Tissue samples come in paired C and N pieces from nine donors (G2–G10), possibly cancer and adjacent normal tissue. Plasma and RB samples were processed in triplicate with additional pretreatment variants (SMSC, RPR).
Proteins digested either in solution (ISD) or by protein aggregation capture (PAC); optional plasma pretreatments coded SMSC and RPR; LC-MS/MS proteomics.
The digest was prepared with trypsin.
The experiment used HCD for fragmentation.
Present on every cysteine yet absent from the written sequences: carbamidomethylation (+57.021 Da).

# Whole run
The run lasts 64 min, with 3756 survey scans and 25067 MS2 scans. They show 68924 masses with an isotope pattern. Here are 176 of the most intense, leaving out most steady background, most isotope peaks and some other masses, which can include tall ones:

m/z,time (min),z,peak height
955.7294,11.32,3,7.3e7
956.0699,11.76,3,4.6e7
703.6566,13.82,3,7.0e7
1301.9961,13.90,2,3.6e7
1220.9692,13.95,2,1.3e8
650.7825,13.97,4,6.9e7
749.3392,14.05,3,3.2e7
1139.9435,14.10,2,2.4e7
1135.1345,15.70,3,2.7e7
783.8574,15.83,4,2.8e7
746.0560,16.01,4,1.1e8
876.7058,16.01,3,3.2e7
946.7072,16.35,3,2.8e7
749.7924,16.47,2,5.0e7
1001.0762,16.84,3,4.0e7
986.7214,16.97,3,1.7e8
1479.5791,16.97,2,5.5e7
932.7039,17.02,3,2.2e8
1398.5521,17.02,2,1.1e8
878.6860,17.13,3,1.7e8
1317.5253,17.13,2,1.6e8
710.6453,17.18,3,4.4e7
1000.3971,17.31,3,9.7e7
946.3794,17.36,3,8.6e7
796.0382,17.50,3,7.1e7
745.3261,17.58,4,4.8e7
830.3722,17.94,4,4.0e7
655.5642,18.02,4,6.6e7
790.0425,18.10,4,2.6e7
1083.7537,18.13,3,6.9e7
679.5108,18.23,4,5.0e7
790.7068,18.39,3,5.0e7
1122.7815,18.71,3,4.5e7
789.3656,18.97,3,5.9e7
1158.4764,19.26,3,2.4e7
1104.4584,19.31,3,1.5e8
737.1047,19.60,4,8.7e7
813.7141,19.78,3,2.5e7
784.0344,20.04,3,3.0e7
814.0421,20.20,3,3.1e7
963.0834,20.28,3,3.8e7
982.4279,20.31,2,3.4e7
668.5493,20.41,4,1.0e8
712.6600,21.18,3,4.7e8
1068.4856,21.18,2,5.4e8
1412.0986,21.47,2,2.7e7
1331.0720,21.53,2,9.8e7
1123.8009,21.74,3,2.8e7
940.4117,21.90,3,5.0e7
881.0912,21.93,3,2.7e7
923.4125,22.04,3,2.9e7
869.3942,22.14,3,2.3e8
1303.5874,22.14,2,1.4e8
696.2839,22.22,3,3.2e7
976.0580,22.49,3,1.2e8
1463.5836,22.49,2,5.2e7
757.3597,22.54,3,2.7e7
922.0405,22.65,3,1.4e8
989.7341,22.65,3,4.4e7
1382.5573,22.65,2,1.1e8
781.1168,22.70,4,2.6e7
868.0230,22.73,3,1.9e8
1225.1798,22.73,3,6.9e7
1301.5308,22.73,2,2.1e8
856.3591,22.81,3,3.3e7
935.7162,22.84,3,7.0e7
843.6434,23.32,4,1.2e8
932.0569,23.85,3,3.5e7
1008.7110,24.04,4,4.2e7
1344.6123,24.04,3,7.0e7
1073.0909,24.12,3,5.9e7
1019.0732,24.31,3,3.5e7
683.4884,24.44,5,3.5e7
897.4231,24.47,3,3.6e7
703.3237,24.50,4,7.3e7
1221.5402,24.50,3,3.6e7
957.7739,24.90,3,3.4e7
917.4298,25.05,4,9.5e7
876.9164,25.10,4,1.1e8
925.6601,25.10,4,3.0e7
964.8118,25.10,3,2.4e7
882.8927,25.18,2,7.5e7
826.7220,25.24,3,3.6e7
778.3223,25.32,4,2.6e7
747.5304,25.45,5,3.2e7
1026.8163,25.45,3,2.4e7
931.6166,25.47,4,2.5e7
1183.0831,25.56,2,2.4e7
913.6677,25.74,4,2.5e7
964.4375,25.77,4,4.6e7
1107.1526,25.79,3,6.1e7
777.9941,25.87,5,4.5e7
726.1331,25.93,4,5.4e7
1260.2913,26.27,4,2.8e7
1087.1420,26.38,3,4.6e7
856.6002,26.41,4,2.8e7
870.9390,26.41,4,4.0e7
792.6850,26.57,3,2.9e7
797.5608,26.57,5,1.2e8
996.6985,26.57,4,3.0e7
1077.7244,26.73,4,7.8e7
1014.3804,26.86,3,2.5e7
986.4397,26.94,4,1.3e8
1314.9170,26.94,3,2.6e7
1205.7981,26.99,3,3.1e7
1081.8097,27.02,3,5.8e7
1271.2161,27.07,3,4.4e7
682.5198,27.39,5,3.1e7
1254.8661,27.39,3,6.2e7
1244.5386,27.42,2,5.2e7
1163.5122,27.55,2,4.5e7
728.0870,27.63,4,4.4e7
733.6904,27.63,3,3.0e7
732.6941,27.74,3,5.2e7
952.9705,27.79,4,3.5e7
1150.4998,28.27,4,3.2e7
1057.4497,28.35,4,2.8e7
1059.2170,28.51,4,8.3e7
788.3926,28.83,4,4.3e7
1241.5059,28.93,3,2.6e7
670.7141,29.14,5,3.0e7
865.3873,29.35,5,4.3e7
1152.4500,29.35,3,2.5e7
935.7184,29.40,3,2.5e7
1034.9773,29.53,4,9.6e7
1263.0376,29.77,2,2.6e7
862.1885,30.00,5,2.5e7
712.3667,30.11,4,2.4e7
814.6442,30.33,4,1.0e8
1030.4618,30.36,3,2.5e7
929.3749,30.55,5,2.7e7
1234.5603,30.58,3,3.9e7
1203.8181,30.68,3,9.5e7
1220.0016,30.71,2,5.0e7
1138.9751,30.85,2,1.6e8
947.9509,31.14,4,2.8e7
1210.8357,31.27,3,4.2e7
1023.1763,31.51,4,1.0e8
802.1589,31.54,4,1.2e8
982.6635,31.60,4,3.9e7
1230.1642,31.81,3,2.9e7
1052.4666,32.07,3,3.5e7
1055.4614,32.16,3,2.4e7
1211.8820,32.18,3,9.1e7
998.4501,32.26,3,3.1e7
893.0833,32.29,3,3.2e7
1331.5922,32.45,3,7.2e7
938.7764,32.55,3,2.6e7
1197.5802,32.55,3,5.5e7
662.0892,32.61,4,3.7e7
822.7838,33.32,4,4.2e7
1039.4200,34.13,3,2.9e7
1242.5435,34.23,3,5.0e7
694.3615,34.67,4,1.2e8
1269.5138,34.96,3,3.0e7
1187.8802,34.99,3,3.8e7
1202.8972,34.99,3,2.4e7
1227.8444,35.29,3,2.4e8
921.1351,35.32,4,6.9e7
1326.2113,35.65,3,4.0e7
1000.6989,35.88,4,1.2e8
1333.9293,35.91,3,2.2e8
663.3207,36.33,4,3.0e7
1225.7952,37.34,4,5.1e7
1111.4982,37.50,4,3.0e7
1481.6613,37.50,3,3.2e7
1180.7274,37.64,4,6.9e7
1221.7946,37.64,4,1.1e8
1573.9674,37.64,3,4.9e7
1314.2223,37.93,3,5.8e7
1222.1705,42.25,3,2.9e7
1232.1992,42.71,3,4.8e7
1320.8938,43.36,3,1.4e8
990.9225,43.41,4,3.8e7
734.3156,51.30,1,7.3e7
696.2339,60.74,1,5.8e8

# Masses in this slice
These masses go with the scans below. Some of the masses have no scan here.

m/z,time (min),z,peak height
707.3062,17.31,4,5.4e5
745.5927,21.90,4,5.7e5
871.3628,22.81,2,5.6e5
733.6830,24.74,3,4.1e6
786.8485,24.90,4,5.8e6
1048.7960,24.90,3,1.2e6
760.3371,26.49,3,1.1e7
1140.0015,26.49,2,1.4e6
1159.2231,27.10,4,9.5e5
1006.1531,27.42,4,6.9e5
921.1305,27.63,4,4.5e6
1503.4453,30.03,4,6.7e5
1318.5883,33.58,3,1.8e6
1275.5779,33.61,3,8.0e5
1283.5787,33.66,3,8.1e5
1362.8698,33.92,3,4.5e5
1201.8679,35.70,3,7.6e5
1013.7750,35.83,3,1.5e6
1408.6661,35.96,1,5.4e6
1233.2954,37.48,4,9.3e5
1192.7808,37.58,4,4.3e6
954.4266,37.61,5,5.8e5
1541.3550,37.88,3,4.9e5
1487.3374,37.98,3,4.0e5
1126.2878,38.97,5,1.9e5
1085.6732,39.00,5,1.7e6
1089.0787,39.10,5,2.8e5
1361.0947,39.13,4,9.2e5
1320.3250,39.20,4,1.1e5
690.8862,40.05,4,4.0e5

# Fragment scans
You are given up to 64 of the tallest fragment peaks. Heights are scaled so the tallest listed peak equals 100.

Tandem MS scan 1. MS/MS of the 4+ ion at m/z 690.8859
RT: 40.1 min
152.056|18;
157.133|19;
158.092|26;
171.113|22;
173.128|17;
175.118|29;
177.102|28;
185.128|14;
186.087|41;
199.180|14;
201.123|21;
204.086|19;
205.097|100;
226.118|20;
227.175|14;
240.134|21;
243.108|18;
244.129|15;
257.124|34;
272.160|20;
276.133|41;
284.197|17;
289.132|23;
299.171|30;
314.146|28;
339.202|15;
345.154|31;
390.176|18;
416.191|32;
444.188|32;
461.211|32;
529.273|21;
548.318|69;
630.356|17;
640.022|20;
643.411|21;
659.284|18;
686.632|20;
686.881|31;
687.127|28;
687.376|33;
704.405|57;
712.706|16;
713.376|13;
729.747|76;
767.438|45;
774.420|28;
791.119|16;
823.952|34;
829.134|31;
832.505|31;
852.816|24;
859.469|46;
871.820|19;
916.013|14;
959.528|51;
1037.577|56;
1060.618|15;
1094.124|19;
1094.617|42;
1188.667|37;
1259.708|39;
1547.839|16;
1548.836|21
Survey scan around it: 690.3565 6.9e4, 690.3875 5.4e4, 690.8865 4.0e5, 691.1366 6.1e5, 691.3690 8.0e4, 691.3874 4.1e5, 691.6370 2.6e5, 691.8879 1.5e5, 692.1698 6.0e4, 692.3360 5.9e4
Candidates, best first: {"FGANAILGVSLAVCKAGAVEKGVPLYR": "99%"}
Peak identities:
  175.118 y1
  548.318 y4
  704.405 y6
  832.505 y7
  1060.618 y9
  1188.667 y11
  1259.708 y12
  630.356 y12++
  1547.839 y14
  774.420 y14++
  823.952 y15++
  859.469 y16++
  916.013 y17++
  959.528 y18++
  640.022 y18+++
  1037.577 y20++
  1094.124 y21++
  729.747 y21+++
  767.438 y22+++
  791.119 y23+++
  829.134 y24+++
  852.816 y25+++
  871.820 y26+++
  205.097 b2
  276.133 b3
  390.176 b4
  461.211 b5
  687.376 b7
  158.092 y1-NH3
  444.188 b5-NH3
  177.102 a2
  686.632 precursor-NH3++++
  157.133 AI-CO internal
  171.113 LG internal
  173.128 SL-CO internal
  185.128 AI internal
  186.087 AN internal
  199.180 IL-CO internal
  201.123 SL internal
  226.118 GVS-H2O internal
  227.175 IL internal
  243.108 GAN internal
  244.129 GVS internal
  257.124 ANA internal
  272.160 SLA internal
  284.197 ILG internal
  289.132 CK internal
  299.171 NAI internal
  314.146 GANA internal
  686.881 precursor-NH3++++ M+1
  687.127 precursor-NH3++++ M+2
  1094.617 y21++ M+1
  1548.836 y14 M+1

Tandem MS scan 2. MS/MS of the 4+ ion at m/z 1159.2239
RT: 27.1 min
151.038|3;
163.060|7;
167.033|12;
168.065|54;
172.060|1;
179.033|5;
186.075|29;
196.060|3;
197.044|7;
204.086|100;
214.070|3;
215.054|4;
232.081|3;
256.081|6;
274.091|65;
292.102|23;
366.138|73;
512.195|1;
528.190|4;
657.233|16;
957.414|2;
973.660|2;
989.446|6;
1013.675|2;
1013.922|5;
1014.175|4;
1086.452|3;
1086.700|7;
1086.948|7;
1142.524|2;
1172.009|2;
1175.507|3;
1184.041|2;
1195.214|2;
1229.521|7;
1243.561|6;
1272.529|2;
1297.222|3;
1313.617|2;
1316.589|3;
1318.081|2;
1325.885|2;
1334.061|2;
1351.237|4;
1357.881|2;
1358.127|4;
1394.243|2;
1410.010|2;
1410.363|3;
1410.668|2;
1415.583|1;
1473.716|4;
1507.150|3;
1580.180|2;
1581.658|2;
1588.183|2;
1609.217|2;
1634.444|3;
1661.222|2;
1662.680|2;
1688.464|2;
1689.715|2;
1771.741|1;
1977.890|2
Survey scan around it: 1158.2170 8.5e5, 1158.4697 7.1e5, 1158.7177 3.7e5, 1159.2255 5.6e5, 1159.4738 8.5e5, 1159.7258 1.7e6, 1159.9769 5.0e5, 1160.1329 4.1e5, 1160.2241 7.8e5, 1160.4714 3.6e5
Candidates, best first: none found

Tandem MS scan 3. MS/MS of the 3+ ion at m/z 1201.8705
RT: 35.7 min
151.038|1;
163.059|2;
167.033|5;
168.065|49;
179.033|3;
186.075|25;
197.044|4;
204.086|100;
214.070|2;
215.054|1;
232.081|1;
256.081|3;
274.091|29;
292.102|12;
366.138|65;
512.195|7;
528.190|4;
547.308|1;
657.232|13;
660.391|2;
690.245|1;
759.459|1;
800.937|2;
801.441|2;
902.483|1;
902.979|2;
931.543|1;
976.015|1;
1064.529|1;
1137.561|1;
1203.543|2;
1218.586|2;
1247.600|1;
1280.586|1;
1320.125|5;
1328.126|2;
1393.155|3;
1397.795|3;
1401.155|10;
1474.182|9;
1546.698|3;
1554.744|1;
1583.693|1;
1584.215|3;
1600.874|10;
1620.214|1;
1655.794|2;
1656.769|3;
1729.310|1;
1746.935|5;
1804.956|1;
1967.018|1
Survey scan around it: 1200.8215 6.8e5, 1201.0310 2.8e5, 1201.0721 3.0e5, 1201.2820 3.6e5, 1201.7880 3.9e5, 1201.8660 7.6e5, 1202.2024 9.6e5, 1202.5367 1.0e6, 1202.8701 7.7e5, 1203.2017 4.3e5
Candidates, best first: {"VPGNVTAVLGETLK with an N-glycan of about 2206 Da, composition not settled": "90%"}
Peak identities:
  547.308 y5
  660.391 y6
  759.459 y7
  931.543 y9
  168.065 oxonium HexNAc-2H2O
  186.075 oxonium HexNAc-H2O
  204.086 oxonium HexNAc
  274.091 oxonium NeuAc-H2O
  292.102 oxonium NeuAc
  366.138 oxonium HexHexNAc
  512.195 oxonium HexHexNAcFuc
  528.190 oxonium Hex2HexNAc
  657.232 oxonium HexHexNAcNeuAc
  800.937 Y1++
  902.483 Y2++
  1064.529 Y4++
  1397.795 Y0
  1600.874 Y1
  1746.935 Y1+Fuc
  801.441 Y1++ M+1
  902.979 Y2++ M+1

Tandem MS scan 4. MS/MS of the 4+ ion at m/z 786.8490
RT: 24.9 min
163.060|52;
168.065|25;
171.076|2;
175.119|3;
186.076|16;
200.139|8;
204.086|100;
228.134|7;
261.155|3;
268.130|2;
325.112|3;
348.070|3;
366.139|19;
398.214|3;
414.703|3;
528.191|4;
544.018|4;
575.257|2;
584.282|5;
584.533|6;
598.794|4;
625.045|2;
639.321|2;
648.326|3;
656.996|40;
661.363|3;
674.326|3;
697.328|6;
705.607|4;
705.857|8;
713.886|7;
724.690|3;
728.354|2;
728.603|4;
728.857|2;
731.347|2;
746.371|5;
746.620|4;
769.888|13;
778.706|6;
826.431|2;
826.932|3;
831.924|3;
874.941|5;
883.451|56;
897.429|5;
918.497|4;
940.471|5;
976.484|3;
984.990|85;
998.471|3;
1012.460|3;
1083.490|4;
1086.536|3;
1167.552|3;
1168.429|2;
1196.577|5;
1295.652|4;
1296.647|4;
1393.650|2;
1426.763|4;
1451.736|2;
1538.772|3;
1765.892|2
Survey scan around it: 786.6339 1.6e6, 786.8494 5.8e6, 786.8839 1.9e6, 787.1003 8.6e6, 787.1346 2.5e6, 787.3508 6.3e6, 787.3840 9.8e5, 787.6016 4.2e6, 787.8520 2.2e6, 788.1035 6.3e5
Candidates, best first: {"N[Glycan:HexNAc2Hex6]ISGVVLADHSGAFHNK": "90%"}
Peak identities:
  261.155 y2
  398.214 y3
  897.429 y8
  1012.460 y9
  1083.490 y10
  1196.577 y11
  598.794 y11++
  1295.652 y12
  648.326 y12++
  1451.736 y14
  1538.772 y15
  769.888 y15++
  826.431 y16++
  228.134 b2
  639.321 y12-H2O++
  200.139 a2
  168.065 oxonium HexNAc-2H2O
  186.076 oxonium HexNAc-H2O
  204.086 oxonium HexNAc
  366.139 oxonium HexHexNAc
  528.191 oxonium Hex2HexNAc
  584.282 Y3++++
  656.996 Y1+++
  724.690 Y2+++
  778.706 Y3+++
  883.451 Y0++
  984.990 Y1++
  1086.536 Y2++
  1167.552 Y3++
  1765.892 Y0
  584.533 Y3++++ M+1
  826.932 y16++ M+1
  1296.647 y12 M+1

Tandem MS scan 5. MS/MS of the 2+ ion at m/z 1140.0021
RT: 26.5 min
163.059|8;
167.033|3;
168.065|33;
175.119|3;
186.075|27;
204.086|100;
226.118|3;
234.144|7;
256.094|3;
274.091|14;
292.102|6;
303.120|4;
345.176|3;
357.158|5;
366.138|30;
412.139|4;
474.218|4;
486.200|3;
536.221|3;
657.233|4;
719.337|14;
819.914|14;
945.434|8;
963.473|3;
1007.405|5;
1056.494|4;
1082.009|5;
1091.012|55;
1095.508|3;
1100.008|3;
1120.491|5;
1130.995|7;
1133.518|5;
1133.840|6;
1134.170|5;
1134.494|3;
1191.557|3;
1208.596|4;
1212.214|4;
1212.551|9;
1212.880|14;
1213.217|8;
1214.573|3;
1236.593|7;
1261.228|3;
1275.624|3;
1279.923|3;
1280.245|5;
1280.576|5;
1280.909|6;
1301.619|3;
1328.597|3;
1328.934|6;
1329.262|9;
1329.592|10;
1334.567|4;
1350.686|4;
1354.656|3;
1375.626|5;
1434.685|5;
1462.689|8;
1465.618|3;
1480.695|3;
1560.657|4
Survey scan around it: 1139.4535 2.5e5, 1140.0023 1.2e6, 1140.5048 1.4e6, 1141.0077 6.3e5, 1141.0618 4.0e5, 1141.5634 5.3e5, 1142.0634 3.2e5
Candidates, best first: {"S[Phospho]GEATDGARPQALPEPMQESK": "90%"}
Peak identities:
  234.144 y2
  719.337 y6
  945.434 y8
  1354.656 y12
  819.914 y15++
  963.473 y18++
  1056.494 y20++
  1334.567 b13
  1560.657 b15
  345.176 y3-H2O
  474.218 y4-NH3
  256.094 b3-H3PO4
  1236.593 b13-H3PO4
  1462.689 b15-H3PO4
  1091.012 precursor-H3PO4++
  1130.995 precursor-H2O++
  357.158 PMQ internal
  486.200 EPMQ internal

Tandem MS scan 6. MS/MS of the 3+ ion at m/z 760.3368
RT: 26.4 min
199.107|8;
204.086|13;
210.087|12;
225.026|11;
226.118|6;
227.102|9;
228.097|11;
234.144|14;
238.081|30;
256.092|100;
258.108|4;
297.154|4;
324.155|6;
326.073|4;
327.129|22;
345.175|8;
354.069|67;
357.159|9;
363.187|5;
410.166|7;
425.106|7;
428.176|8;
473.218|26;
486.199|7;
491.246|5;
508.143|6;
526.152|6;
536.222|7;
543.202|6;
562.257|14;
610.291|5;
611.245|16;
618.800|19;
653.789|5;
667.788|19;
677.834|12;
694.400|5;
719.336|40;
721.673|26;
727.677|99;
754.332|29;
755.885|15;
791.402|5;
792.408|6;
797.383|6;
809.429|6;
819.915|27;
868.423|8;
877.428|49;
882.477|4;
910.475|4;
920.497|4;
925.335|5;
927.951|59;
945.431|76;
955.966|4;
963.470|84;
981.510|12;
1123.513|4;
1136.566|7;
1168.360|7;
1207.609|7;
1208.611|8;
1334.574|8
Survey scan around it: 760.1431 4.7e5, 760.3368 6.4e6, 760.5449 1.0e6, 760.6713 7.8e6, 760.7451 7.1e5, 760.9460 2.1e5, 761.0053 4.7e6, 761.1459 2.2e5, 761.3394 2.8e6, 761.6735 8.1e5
The same neutral mass as scan 5, in a different charge state and at about the same time. Shared peaks include that scan's b13, y2, y6, y8, y15++ and y18++.
Candidates, best first: {"S[Phospho]GEATDGARPQALPEPMQESK": "98%"}
Peak identities:
  234.144 y2
  363.187 y3
  491.246 y4
  719.336 y6
  945.431 y8
  473.218 y8++
  677.834 y12++
  755.885 y13++
  791.402 y14++
  819.915 y15++
  877.428 y16++
  927.951 y17++
  963.470 y18++
  225.026 b2
  354.069 b3
  425.106 b4
  526.152 b5
  925.335 b9
  611.245 b12++
  1334.574 b13
  667.788 b13++
  345.175 y3-H2O
  868.423 y16-H2O++
  256.092 b3-H3PO4
  327.129 b4-H3PO4
  428.176 b5-H3PO4
  508.143 b5-H2O
  543.202 b6-H3PO4
  1123.513 b12-H3PO4
  562.257 b12-H3PO4++
  618.800 b13-H3PO4++
  326.073 a3
  727.677 precursor-H3PO4+++
  754.332 precursor-H2O+++
  199.107 PE-CO internal
  226.118 PQ internal
  227.102 PE internal
  258.108 QE internal
  297.154 PQA internal
  324.155 PEP internal
  357.159 PMQ internal
  486.199 EPMQ internal

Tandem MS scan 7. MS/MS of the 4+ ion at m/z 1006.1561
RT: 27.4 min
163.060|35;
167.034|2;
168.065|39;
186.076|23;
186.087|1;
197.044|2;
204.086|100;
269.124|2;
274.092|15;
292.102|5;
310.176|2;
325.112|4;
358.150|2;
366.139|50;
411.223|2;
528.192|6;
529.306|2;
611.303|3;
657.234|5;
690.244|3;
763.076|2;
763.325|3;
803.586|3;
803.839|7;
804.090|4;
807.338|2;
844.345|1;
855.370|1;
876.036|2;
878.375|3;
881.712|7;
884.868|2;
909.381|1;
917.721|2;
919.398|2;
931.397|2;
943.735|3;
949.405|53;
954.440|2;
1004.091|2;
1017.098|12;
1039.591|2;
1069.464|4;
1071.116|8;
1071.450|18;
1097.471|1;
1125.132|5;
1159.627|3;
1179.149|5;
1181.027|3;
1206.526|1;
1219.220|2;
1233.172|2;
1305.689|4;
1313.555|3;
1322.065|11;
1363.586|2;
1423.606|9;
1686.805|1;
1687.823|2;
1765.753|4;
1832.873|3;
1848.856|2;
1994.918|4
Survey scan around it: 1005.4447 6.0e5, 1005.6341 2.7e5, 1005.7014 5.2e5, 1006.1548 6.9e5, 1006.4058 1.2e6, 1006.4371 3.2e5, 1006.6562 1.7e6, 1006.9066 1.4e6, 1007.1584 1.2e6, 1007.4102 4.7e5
Candidates, best first: {"NATYGHYAPGEEFHDVEDAETYK carrying about 1378 Da of N-glycan of unsettled composition": "90%"}
Peak identities:
  310.176 y2
  411.223 y3
  611.303 y5
  855.370 y7
  954.440 y8
  1069.464 y9
  1206.526 y10
  1765.753 y15
  1097.471 y19++
  186.087 b2
  807.338 b7
  878.375 b8
  269.124 b3-H2O
  168.065 oxonium HexNAc-2H2O
  186.076 oxonium HexNAc-H2O
  204.086 oxonium HexNAc
  366.139 oxonium HexHexNAc
  528.192 oxonium Hex2HexNAc
  763.076 Y2++++
  803.586 Y3++++
  881.712 Y0+++
  949.405 Y1+++
  1017.098 Y2+++
  1071.116 Y3+++
  1125.132 Y4+++
  1179.149 Y5+++
  1322.065 Y0++
  1423.606 Y1++
  358.150 YGH internal
  763.325 Y2++++ M+1
  803.839 Y3++++ M+1
  804.090 Y3++++ M+2
  1071.450 Y3+++ M+1

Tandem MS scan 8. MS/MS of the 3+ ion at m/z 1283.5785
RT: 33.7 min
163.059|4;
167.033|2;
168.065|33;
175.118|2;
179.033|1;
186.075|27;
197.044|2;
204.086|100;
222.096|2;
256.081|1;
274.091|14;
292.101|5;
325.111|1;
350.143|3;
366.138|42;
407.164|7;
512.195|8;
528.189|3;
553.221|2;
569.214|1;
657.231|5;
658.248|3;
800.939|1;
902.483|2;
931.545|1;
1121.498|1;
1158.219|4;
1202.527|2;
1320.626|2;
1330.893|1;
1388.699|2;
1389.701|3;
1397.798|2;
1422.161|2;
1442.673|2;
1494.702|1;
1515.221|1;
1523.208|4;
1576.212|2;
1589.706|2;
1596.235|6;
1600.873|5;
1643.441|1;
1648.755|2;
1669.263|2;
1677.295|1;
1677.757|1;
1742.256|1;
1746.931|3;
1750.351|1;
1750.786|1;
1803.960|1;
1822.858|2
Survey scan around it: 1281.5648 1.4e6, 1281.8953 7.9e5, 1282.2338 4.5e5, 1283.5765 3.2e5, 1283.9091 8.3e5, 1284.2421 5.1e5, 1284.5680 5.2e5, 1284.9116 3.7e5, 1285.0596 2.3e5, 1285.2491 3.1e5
Candidates, best first: not identified

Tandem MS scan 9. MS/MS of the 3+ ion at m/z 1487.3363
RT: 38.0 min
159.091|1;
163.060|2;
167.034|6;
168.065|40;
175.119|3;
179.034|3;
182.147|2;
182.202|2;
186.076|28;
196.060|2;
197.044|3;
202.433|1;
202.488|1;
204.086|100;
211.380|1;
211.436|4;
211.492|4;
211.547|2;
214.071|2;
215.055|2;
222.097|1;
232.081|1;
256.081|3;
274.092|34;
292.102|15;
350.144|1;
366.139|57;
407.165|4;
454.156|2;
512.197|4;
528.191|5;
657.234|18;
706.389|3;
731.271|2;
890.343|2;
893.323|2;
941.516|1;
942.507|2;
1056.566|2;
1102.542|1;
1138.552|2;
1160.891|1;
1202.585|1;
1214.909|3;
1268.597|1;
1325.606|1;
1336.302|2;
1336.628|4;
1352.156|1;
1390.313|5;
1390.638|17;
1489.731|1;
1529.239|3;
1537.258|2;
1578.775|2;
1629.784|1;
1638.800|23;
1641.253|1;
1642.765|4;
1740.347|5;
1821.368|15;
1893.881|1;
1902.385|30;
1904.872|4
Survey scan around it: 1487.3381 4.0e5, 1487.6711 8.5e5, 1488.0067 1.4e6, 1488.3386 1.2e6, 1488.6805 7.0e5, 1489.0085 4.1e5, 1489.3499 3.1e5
Candidates, best first: unidentified

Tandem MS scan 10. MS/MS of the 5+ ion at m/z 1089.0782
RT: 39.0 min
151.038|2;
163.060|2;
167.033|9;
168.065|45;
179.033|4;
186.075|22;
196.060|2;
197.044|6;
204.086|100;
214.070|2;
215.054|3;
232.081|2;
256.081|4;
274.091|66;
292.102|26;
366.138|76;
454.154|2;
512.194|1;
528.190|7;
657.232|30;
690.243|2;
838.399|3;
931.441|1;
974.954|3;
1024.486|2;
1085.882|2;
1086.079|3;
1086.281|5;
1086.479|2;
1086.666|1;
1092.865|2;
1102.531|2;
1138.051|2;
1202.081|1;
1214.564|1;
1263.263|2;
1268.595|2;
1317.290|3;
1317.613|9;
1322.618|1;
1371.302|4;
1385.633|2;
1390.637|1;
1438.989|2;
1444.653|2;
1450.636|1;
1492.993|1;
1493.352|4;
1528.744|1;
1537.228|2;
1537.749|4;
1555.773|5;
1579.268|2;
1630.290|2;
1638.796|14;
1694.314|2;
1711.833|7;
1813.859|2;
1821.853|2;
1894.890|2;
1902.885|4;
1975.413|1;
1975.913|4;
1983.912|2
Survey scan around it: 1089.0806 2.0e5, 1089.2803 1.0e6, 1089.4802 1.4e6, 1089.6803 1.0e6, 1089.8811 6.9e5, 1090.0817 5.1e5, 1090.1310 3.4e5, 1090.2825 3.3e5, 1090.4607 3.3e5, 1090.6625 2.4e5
Candidates, best first: {"VNGTWLQAGVVSWGEGCAQPNRPGIYTR plus an N-glycan near 2368 Da; its composition is open": "90%"}
Peak identities:
  838.399 y15++
  931.441 y16++
  974.954 y17++
  1024.486 y18++
  1102.531 y20++
  1138.051 y21++
  1202.081 y22++
  168.065 oxonium HexNAc-2H2O
  186.075 oxonium HexNAc-H2O
  204.086 oxonium HexNAc
  274.091 oxonium NeuAc-H2O
  292.102 oxonium NeuAc
  366.138 oxonium HexHexNAc
  512.194 oxonium HexHexNAcFuc
  528.190 oxonium Hex2HexNAc
  657.232 oxonium HexHexNAcNeuAc
  1092.865 Y1+++
  1214.564 Y3+++
  1268.595 Y4+++
  1322.618 Y5+++
  1638.796 Y1++
  1711.833 Y1+Fuc++

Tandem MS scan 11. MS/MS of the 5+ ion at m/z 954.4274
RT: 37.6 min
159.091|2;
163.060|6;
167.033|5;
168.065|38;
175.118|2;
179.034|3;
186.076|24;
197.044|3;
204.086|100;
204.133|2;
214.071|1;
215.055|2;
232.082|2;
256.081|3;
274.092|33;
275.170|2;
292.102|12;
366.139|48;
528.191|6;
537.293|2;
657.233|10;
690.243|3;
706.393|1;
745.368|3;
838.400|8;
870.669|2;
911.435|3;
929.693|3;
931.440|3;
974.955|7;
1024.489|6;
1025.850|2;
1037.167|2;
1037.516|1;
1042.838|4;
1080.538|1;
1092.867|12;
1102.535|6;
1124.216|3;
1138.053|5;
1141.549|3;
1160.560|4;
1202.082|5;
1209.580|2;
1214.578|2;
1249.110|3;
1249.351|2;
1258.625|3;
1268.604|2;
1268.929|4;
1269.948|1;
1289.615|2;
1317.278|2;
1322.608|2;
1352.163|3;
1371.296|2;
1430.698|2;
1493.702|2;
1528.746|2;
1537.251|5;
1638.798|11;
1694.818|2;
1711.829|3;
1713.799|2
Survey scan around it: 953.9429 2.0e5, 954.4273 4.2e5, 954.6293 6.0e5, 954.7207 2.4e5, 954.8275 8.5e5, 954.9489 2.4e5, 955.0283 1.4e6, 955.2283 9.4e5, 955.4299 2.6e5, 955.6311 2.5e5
Candidates, best first: {"VN[Glycan:HexNAc3Hex4Fuc1NeuAc1]GTWLQAGVVSWGEGCAQPNRPGIYTR": "90%"}
Peak identities:
  175.118 y1
  706.393 y6
  537.293 y9++
  745.368 y13++
  838.400 y15++
  931.440 y16++
  974.955 y17++
  1024.489 y18++
  1102.535 y20++
  1138.053 y21++
  1202.082 y22++
  1258.625 y23++
  1430.698 y26++
  168.065 oxonium HexNAc-2H2O
  186.076 oxonium HexNAc-H2O
  204.086 oxonium HexNAc
  274.092 oxonium NeuAc-H2O
  292.102 oxonium NeuAc
  366.139 oxonium HexHexNAc
  528.191 oxonium Hex2HexNAc
  657.233 oxonium HexHexNAcNeuAc
  870.669 Y2++++
  1092.867 Y1+++
  1141.549 Y1+Fuc+++
  1160.560 Y2+++
  1214.578 Y3+++
  1322.608 Y5+++
  1537.251 Y0++
  1638.798 Y1++
  1711.829 Y1+Fuc++
  159.091 imm(W)

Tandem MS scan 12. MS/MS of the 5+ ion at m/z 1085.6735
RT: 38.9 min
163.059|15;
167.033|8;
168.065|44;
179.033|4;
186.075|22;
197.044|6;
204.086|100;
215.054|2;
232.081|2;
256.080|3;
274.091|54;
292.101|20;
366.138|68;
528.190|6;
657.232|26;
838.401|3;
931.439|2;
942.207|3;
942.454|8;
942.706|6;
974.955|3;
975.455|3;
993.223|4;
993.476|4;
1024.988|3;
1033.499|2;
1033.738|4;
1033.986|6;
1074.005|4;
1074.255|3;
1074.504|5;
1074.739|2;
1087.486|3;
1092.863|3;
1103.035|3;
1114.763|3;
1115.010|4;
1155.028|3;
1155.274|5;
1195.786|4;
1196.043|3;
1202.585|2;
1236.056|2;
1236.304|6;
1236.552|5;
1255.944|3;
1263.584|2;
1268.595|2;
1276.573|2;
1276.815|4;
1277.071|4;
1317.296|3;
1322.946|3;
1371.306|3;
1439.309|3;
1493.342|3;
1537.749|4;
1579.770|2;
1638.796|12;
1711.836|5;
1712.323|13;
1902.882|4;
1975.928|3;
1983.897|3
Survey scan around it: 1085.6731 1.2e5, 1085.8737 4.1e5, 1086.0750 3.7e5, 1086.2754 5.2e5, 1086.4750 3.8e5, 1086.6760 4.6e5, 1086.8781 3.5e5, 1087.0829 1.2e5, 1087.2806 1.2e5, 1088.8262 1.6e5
Candidates, best first: no peptide assigned

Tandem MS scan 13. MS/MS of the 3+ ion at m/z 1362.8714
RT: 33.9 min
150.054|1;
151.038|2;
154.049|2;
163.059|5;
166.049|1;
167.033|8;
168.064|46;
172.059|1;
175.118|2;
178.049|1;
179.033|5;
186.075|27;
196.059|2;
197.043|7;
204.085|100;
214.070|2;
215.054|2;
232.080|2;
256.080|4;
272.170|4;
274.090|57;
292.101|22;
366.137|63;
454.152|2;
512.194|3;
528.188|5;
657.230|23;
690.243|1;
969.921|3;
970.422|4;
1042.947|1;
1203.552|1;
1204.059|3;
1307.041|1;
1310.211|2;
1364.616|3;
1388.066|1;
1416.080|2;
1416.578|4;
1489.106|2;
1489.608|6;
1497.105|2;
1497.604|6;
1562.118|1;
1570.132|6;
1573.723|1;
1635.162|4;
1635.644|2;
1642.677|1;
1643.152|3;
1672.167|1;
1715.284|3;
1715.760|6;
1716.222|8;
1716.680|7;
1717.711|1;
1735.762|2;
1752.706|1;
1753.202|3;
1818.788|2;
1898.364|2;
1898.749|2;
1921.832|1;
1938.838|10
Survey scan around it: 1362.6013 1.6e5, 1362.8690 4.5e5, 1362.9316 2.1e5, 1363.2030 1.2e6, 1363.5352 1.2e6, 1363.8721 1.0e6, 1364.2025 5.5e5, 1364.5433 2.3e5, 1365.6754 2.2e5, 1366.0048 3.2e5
Candidates, best first: no reliable match

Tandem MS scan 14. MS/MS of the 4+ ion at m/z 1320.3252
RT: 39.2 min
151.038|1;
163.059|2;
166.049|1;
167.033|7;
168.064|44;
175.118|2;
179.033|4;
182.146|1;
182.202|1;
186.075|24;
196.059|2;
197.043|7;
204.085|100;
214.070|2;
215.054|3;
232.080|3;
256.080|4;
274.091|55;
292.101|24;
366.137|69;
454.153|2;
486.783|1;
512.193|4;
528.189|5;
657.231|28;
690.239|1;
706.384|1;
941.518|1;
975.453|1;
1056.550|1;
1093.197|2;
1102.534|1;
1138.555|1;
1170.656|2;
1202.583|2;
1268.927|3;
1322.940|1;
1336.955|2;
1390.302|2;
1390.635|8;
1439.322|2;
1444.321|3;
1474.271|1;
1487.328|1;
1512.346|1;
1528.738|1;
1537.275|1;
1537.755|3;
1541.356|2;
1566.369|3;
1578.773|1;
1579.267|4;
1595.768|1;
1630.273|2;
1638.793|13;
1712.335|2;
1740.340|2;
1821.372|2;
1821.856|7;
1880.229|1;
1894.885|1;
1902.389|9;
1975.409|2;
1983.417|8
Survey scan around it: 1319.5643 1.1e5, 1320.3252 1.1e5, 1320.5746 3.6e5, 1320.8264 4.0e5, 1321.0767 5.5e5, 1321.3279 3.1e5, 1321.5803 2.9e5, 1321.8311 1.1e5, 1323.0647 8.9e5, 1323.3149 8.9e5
Candidates, best first: no peptide assigned

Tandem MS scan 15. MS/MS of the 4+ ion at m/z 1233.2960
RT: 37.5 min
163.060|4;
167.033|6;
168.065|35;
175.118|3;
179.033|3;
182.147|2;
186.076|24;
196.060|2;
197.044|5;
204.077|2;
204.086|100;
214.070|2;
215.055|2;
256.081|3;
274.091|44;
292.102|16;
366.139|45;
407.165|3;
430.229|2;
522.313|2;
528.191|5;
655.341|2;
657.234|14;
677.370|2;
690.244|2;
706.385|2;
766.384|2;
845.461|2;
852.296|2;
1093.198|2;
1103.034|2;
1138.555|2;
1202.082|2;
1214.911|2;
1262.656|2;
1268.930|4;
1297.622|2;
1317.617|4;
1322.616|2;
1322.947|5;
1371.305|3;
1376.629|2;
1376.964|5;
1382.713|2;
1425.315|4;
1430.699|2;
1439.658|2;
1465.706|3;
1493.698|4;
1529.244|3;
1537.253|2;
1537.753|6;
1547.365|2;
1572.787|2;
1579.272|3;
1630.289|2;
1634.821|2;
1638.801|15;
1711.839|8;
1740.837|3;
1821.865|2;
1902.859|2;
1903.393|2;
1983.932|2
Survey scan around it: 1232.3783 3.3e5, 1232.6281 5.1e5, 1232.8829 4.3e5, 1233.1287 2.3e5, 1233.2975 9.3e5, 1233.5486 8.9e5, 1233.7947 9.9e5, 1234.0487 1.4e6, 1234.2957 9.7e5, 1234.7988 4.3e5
Candidates, best first: no confident match

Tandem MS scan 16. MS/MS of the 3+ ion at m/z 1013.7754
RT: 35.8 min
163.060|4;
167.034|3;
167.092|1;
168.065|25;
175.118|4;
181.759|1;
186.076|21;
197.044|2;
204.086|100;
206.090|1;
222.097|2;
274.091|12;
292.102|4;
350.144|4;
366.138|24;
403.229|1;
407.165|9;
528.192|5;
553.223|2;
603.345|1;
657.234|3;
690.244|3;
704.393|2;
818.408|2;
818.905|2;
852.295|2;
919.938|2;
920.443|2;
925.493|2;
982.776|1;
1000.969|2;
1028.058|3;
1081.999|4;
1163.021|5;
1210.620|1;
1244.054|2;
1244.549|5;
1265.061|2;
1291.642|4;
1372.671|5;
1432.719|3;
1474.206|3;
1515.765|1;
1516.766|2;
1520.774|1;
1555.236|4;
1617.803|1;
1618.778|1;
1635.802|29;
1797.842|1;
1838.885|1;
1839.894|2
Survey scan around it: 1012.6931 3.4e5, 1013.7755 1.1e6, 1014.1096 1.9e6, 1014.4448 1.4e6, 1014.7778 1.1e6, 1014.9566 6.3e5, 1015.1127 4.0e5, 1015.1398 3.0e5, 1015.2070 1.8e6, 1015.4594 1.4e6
Candidates, best first: {"DTGELNVTSILDR with an N-glycan of about 1607 Da, composition not settled": "90%"}
Peak identities:
  175.118 y1
  403.229 y3
  603.345 y5
  704.393 y6
  168.065 oxonium HexNAc-2H2O
  186.076 oxonium HexNAc-H2O
  204.086 oxonium HexNAc
  366.138 oxonium HexHexNAc
  528.192 oxonium Hex2HexNAc
  818.408 Y1++
  919.938 Y2++
  1000.969 Y3++
  1081.999 Y4++
  1163.021 Y5++
  1432.719 Y0
  1635.802 Y1
  1838.885 Y2
  818.905 Y1++ M+1
  920.443 Y2++ M+1
  1839.894 Y2 M+1

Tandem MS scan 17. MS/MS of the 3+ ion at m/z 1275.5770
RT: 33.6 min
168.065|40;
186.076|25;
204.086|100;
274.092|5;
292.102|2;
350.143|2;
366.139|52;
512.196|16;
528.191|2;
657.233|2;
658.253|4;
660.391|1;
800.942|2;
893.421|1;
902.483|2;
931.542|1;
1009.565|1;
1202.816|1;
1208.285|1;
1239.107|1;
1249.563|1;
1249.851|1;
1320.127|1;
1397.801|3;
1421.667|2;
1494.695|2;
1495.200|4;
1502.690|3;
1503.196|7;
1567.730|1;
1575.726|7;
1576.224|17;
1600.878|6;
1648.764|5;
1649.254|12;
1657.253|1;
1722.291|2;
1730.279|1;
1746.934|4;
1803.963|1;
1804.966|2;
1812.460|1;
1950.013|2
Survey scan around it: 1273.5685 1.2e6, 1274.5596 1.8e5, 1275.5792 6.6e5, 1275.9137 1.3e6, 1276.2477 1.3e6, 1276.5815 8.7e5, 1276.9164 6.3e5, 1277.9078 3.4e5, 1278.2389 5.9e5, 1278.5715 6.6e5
Candidates, best first: unidentified

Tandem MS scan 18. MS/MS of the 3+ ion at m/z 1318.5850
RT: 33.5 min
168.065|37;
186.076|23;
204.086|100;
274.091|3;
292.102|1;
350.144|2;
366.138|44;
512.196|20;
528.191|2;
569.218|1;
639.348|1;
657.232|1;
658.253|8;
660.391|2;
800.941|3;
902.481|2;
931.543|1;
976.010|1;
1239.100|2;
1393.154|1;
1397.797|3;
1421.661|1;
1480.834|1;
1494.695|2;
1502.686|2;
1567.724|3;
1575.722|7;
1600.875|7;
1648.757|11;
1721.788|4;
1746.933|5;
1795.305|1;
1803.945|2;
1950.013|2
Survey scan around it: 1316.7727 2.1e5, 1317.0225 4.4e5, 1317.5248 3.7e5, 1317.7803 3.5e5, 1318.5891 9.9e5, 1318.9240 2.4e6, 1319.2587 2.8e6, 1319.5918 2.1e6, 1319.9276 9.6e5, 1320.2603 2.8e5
Candidates, best first: {"VPGN[Glycan:HexNAc5Hex5Fuc1NeuAc2]VTAVLGETLK as its M+2 isotope": "90%"}
Peak identities:
  660.391 y6
  931.543 y9
  639.348 b7
  168.065 oxonium HexNAc-2H2O
  186.076 oxonium HexNAc-H2O
  204.086 oxonium HexNAc
  274.091 oxonium NeuAc-H2O
  292.102 oxonium NeuAc
  366.138 oxonium HexHexNAc
  512.196 oxonium HexHexNAcFuc
  528.191 oxonium Hex2HexNAc
  657.232 oxonium HexHexNAcNeuAc
  800.941 Y1++
  902.481 Y2++
  1397.797 Y0
  1600.875 Y1
  1746.933 Y1+Fuc
  1803.945 Y2
  1950.013 Y2+Fuc

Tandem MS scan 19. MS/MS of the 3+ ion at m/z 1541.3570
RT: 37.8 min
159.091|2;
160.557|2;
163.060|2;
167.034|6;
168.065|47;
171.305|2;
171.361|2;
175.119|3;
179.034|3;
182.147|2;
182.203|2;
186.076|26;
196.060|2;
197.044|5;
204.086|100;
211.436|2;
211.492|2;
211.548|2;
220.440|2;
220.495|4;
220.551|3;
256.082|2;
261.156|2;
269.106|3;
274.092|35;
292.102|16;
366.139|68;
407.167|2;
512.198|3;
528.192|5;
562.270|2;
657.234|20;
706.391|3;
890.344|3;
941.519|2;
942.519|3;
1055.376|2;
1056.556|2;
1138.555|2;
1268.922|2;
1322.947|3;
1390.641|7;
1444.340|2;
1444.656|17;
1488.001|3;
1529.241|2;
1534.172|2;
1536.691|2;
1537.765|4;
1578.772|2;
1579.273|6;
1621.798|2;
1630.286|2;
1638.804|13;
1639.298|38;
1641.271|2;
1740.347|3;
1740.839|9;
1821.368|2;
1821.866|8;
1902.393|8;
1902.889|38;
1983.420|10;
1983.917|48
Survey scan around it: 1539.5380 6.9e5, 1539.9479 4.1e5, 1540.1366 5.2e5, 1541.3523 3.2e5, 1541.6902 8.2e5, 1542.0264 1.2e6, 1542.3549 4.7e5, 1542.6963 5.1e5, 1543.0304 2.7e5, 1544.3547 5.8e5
Candidates, best first: no peptide assigned

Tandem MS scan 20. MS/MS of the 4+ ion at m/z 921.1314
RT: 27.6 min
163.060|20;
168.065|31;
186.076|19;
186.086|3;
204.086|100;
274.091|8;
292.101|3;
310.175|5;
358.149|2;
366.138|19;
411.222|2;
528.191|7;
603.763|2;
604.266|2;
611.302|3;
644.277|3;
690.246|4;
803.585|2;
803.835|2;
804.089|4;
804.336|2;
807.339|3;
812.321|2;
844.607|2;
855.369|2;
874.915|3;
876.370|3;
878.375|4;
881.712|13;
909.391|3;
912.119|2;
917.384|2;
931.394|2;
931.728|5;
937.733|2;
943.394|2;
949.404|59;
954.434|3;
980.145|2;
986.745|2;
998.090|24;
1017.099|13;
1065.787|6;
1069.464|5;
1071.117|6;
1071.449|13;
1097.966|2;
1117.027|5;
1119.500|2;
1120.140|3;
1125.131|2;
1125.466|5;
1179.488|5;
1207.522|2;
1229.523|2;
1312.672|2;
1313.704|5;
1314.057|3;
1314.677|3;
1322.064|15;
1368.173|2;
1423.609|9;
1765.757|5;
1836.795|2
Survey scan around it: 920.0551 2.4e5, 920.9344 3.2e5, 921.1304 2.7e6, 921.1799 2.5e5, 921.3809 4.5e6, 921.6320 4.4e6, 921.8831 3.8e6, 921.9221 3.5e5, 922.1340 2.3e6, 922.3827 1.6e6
Candidates, best first: {"NATYGHYAPGEEFHDVEDAETYK, glycosylated (about 1038 Da of glycan, composition uncertain)": "90%"}
Peak identities:
  310.175 y2
  411.222 y3
  611.302 y5
  855.369 y7
  954.434 y8
  1069.464 y9
  603.763 y10++
  1765.757 y15
  1836.795 y16
  1229.523 y21++
  186.086 b2
  644.277 b6
  807.339 b7
  878.375 b8
  168.065 oxonium HexNAc-2H2O
  186.076 oxonium HexNAc-H2O
  204.086 oxonium HexNAc
  366.138 oxonium HexHexNAc
  528.191 oxonium Hex2HexNAc
  803.585 Y3++++
  881.712 Y0+++
  949.404 Y1+++
  998.090 Y1+Fuc+++
  1017.099 Y2+++
  1065.787 Y2+Fuc+++
  1071.117 Y3+++
  1125.131 Y4+++
  1322.064 Y0++
  1423.609 Y1++
  358.149 YGH internal
  604.266 y10++ M+1
  803.835 Y3++++ M+1
  804.089 Y3++++ M+2
  804.336 Y3++++ M+3
  1071.449 Y3+++ M+1
  1125.466 Y4+++ M+1

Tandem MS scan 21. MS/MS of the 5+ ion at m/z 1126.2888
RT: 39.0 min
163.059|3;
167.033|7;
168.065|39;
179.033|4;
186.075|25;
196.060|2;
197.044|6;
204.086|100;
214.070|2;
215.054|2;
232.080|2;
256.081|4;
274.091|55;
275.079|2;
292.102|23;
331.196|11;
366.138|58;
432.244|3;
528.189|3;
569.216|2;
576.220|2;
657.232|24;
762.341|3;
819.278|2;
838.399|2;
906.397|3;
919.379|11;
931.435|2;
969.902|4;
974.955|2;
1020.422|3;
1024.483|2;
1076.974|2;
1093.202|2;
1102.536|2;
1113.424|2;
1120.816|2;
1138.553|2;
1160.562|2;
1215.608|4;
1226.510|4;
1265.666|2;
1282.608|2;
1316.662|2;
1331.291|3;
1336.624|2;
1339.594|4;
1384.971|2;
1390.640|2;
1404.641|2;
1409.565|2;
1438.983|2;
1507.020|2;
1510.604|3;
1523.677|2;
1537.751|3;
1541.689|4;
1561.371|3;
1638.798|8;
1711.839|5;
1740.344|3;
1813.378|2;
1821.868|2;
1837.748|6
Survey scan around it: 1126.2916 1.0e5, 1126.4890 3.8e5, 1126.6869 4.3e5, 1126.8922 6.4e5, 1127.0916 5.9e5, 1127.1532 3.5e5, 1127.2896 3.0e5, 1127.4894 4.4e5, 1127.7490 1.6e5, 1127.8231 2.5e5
Candidates, best first: none found

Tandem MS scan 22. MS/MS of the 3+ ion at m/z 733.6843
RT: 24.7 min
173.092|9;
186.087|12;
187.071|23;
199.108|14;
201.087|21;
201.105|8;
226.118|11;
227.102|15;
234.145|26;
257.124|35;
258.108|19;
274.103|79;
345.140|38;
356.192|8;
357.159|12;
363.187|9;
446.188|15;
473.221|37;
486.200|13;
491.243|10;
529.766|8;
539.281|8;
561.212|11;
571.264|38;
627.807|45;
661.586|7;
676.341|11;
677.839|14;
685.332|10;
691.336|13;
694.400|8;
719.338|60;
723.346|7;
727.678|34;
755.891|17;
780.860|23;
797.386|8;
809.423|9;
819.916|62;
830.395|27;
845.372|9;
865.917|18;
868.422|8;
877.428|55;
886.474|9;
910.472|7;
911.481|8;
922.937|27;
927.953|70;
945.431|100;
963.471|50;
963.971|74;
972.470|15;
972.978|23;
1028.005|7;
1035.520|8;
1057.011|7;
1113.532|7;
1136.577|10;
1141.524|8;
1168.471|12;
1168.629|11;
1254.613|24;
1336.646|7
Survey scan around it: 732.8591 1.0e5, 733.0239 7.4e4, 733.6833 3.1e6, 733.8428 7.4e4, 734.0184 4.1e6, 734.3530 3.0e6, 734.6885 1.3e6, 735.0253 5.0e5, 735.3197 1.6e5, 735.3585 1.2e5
Against scan 6, the neutral mass is about 79.96 Da lighter. Shared peaks include that scan's y8, y8++, y12++, y13++, y15++, y16++, y17++ and y18++. Shifted by that mass, divided by the ion's charge: scan 6's b3 to 274.103, b4 to 345.140, b5 to 446.188, b9 to 845.372, b12++ to 571.264.
Candidates, best first: {"SGEATDGARPQALPEPMQESK": "99%"}
Peak identities:
  234.145 y2
  363.187 y3
  491.243 y4
  719.338 y6
  945.431 y8
  473.221 y8++
  529.766 y9++
  677.839 y12++
  755.891 y13++
  819.916 y15++
  877.428 y16++
  927.953 y17++
  963.471 y18++
  274.103 b3
  345.140 b4
  446.188 b5
  561.212 b6
  845.372 b9
  1141.524 b12
  571.264 b12++
  1254.613 b13
  627.807 b13++
  173.092 y3-H2O++
  1336.646 y12-H2O
  868.422 y16-H2O++
  780.860 b16-NH3++
  1113.532 a12
  727.678 precursor-H2O+++
  187.071 GE internal
  199.108 PE-CO internal
  201.087 EA internal
  226.118 PQ internal
  227.102 PE internal
  258.108 QE internal
  357.159 PMQ internal
  486.200 EPMQ internal
  963.971 y18++ M+1

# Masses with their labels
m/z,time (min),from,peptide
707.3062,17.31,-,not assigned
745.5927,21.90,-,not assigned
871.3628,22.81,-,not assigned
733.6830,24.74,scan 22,SGEATDGARPQALPEPMQESK
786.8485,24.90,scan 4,N[Glycan:HexNAc2Hex6]ISGVVLADHSGAFHNK
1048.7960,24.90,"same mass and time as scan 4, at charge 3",N[Glycan:HexNAc2Hex6]ISGVVLADHSGAFHNK
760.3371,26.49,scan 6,S[Phospho]GEATDGARPQALPEPMQESK
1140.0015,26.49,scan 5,S[Phospho]GEATDGARPQALPEPMQESK
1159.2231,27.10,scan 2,not assigned
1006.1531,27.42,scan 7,NATYGHYAPGEEFHDVEDAETYK carrying about 1378 Da of N-glycan of unsettled composition
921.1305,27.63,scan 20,"NATYGHYAPGEEFHDVEDAETYK with an N-glycan of about 1038 Da, composition not settled"
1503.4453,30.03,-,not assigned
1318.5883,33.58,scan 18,VPGN[Glycan:HexNAc5Hex5Fuc1NeuAc2]VTAVLGETLK as its M+2 isotope
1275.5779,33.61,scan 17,not assigned
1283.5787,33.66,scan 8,not assigned
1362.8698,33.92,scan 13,not assigned
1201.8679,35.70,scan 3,"VPGNVTAVLGETLK with an N-glycan of about 2206 Da, composition not settled"
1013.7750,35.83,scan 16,"DTGELNVTSILDR with an N-glycan of about 1607 Da, composition not settled"
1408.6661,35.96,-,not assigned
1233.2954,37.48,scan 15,not assigned
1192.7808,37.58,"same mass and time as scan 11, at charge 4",VN[Glycan:HexNAc3Hex4Fuc1NeuAc1]GTWLQAGVVSWGEGCAQPNRPGIYTR
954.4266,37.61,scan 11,VN[Glycan:HexNAc3Hex4Fuc1NeuAc1]GTWLQAGVVSWGEGCAQPNRPGIYTR
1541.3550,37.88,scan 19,not assigned
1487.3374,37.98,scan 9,not assigned
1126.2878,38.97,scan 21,not assigned
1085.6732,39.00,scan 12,not assigned
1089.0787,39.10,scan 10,VNGTWLQAGVVSWGEGCAQPNRPGIYTR carrying about 2368 Da of N-glycan of unsettled composition
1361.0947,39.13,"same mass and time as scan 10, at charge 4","VNGTWLQAGVVSWGEGCAQPNRPGIYTR with an N-glycan of about 2368 Da, composition not settled"
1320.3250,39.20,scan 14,not assigned
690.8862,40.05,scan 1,FGANAILGVSLAVCKAGAVEKGVPLYR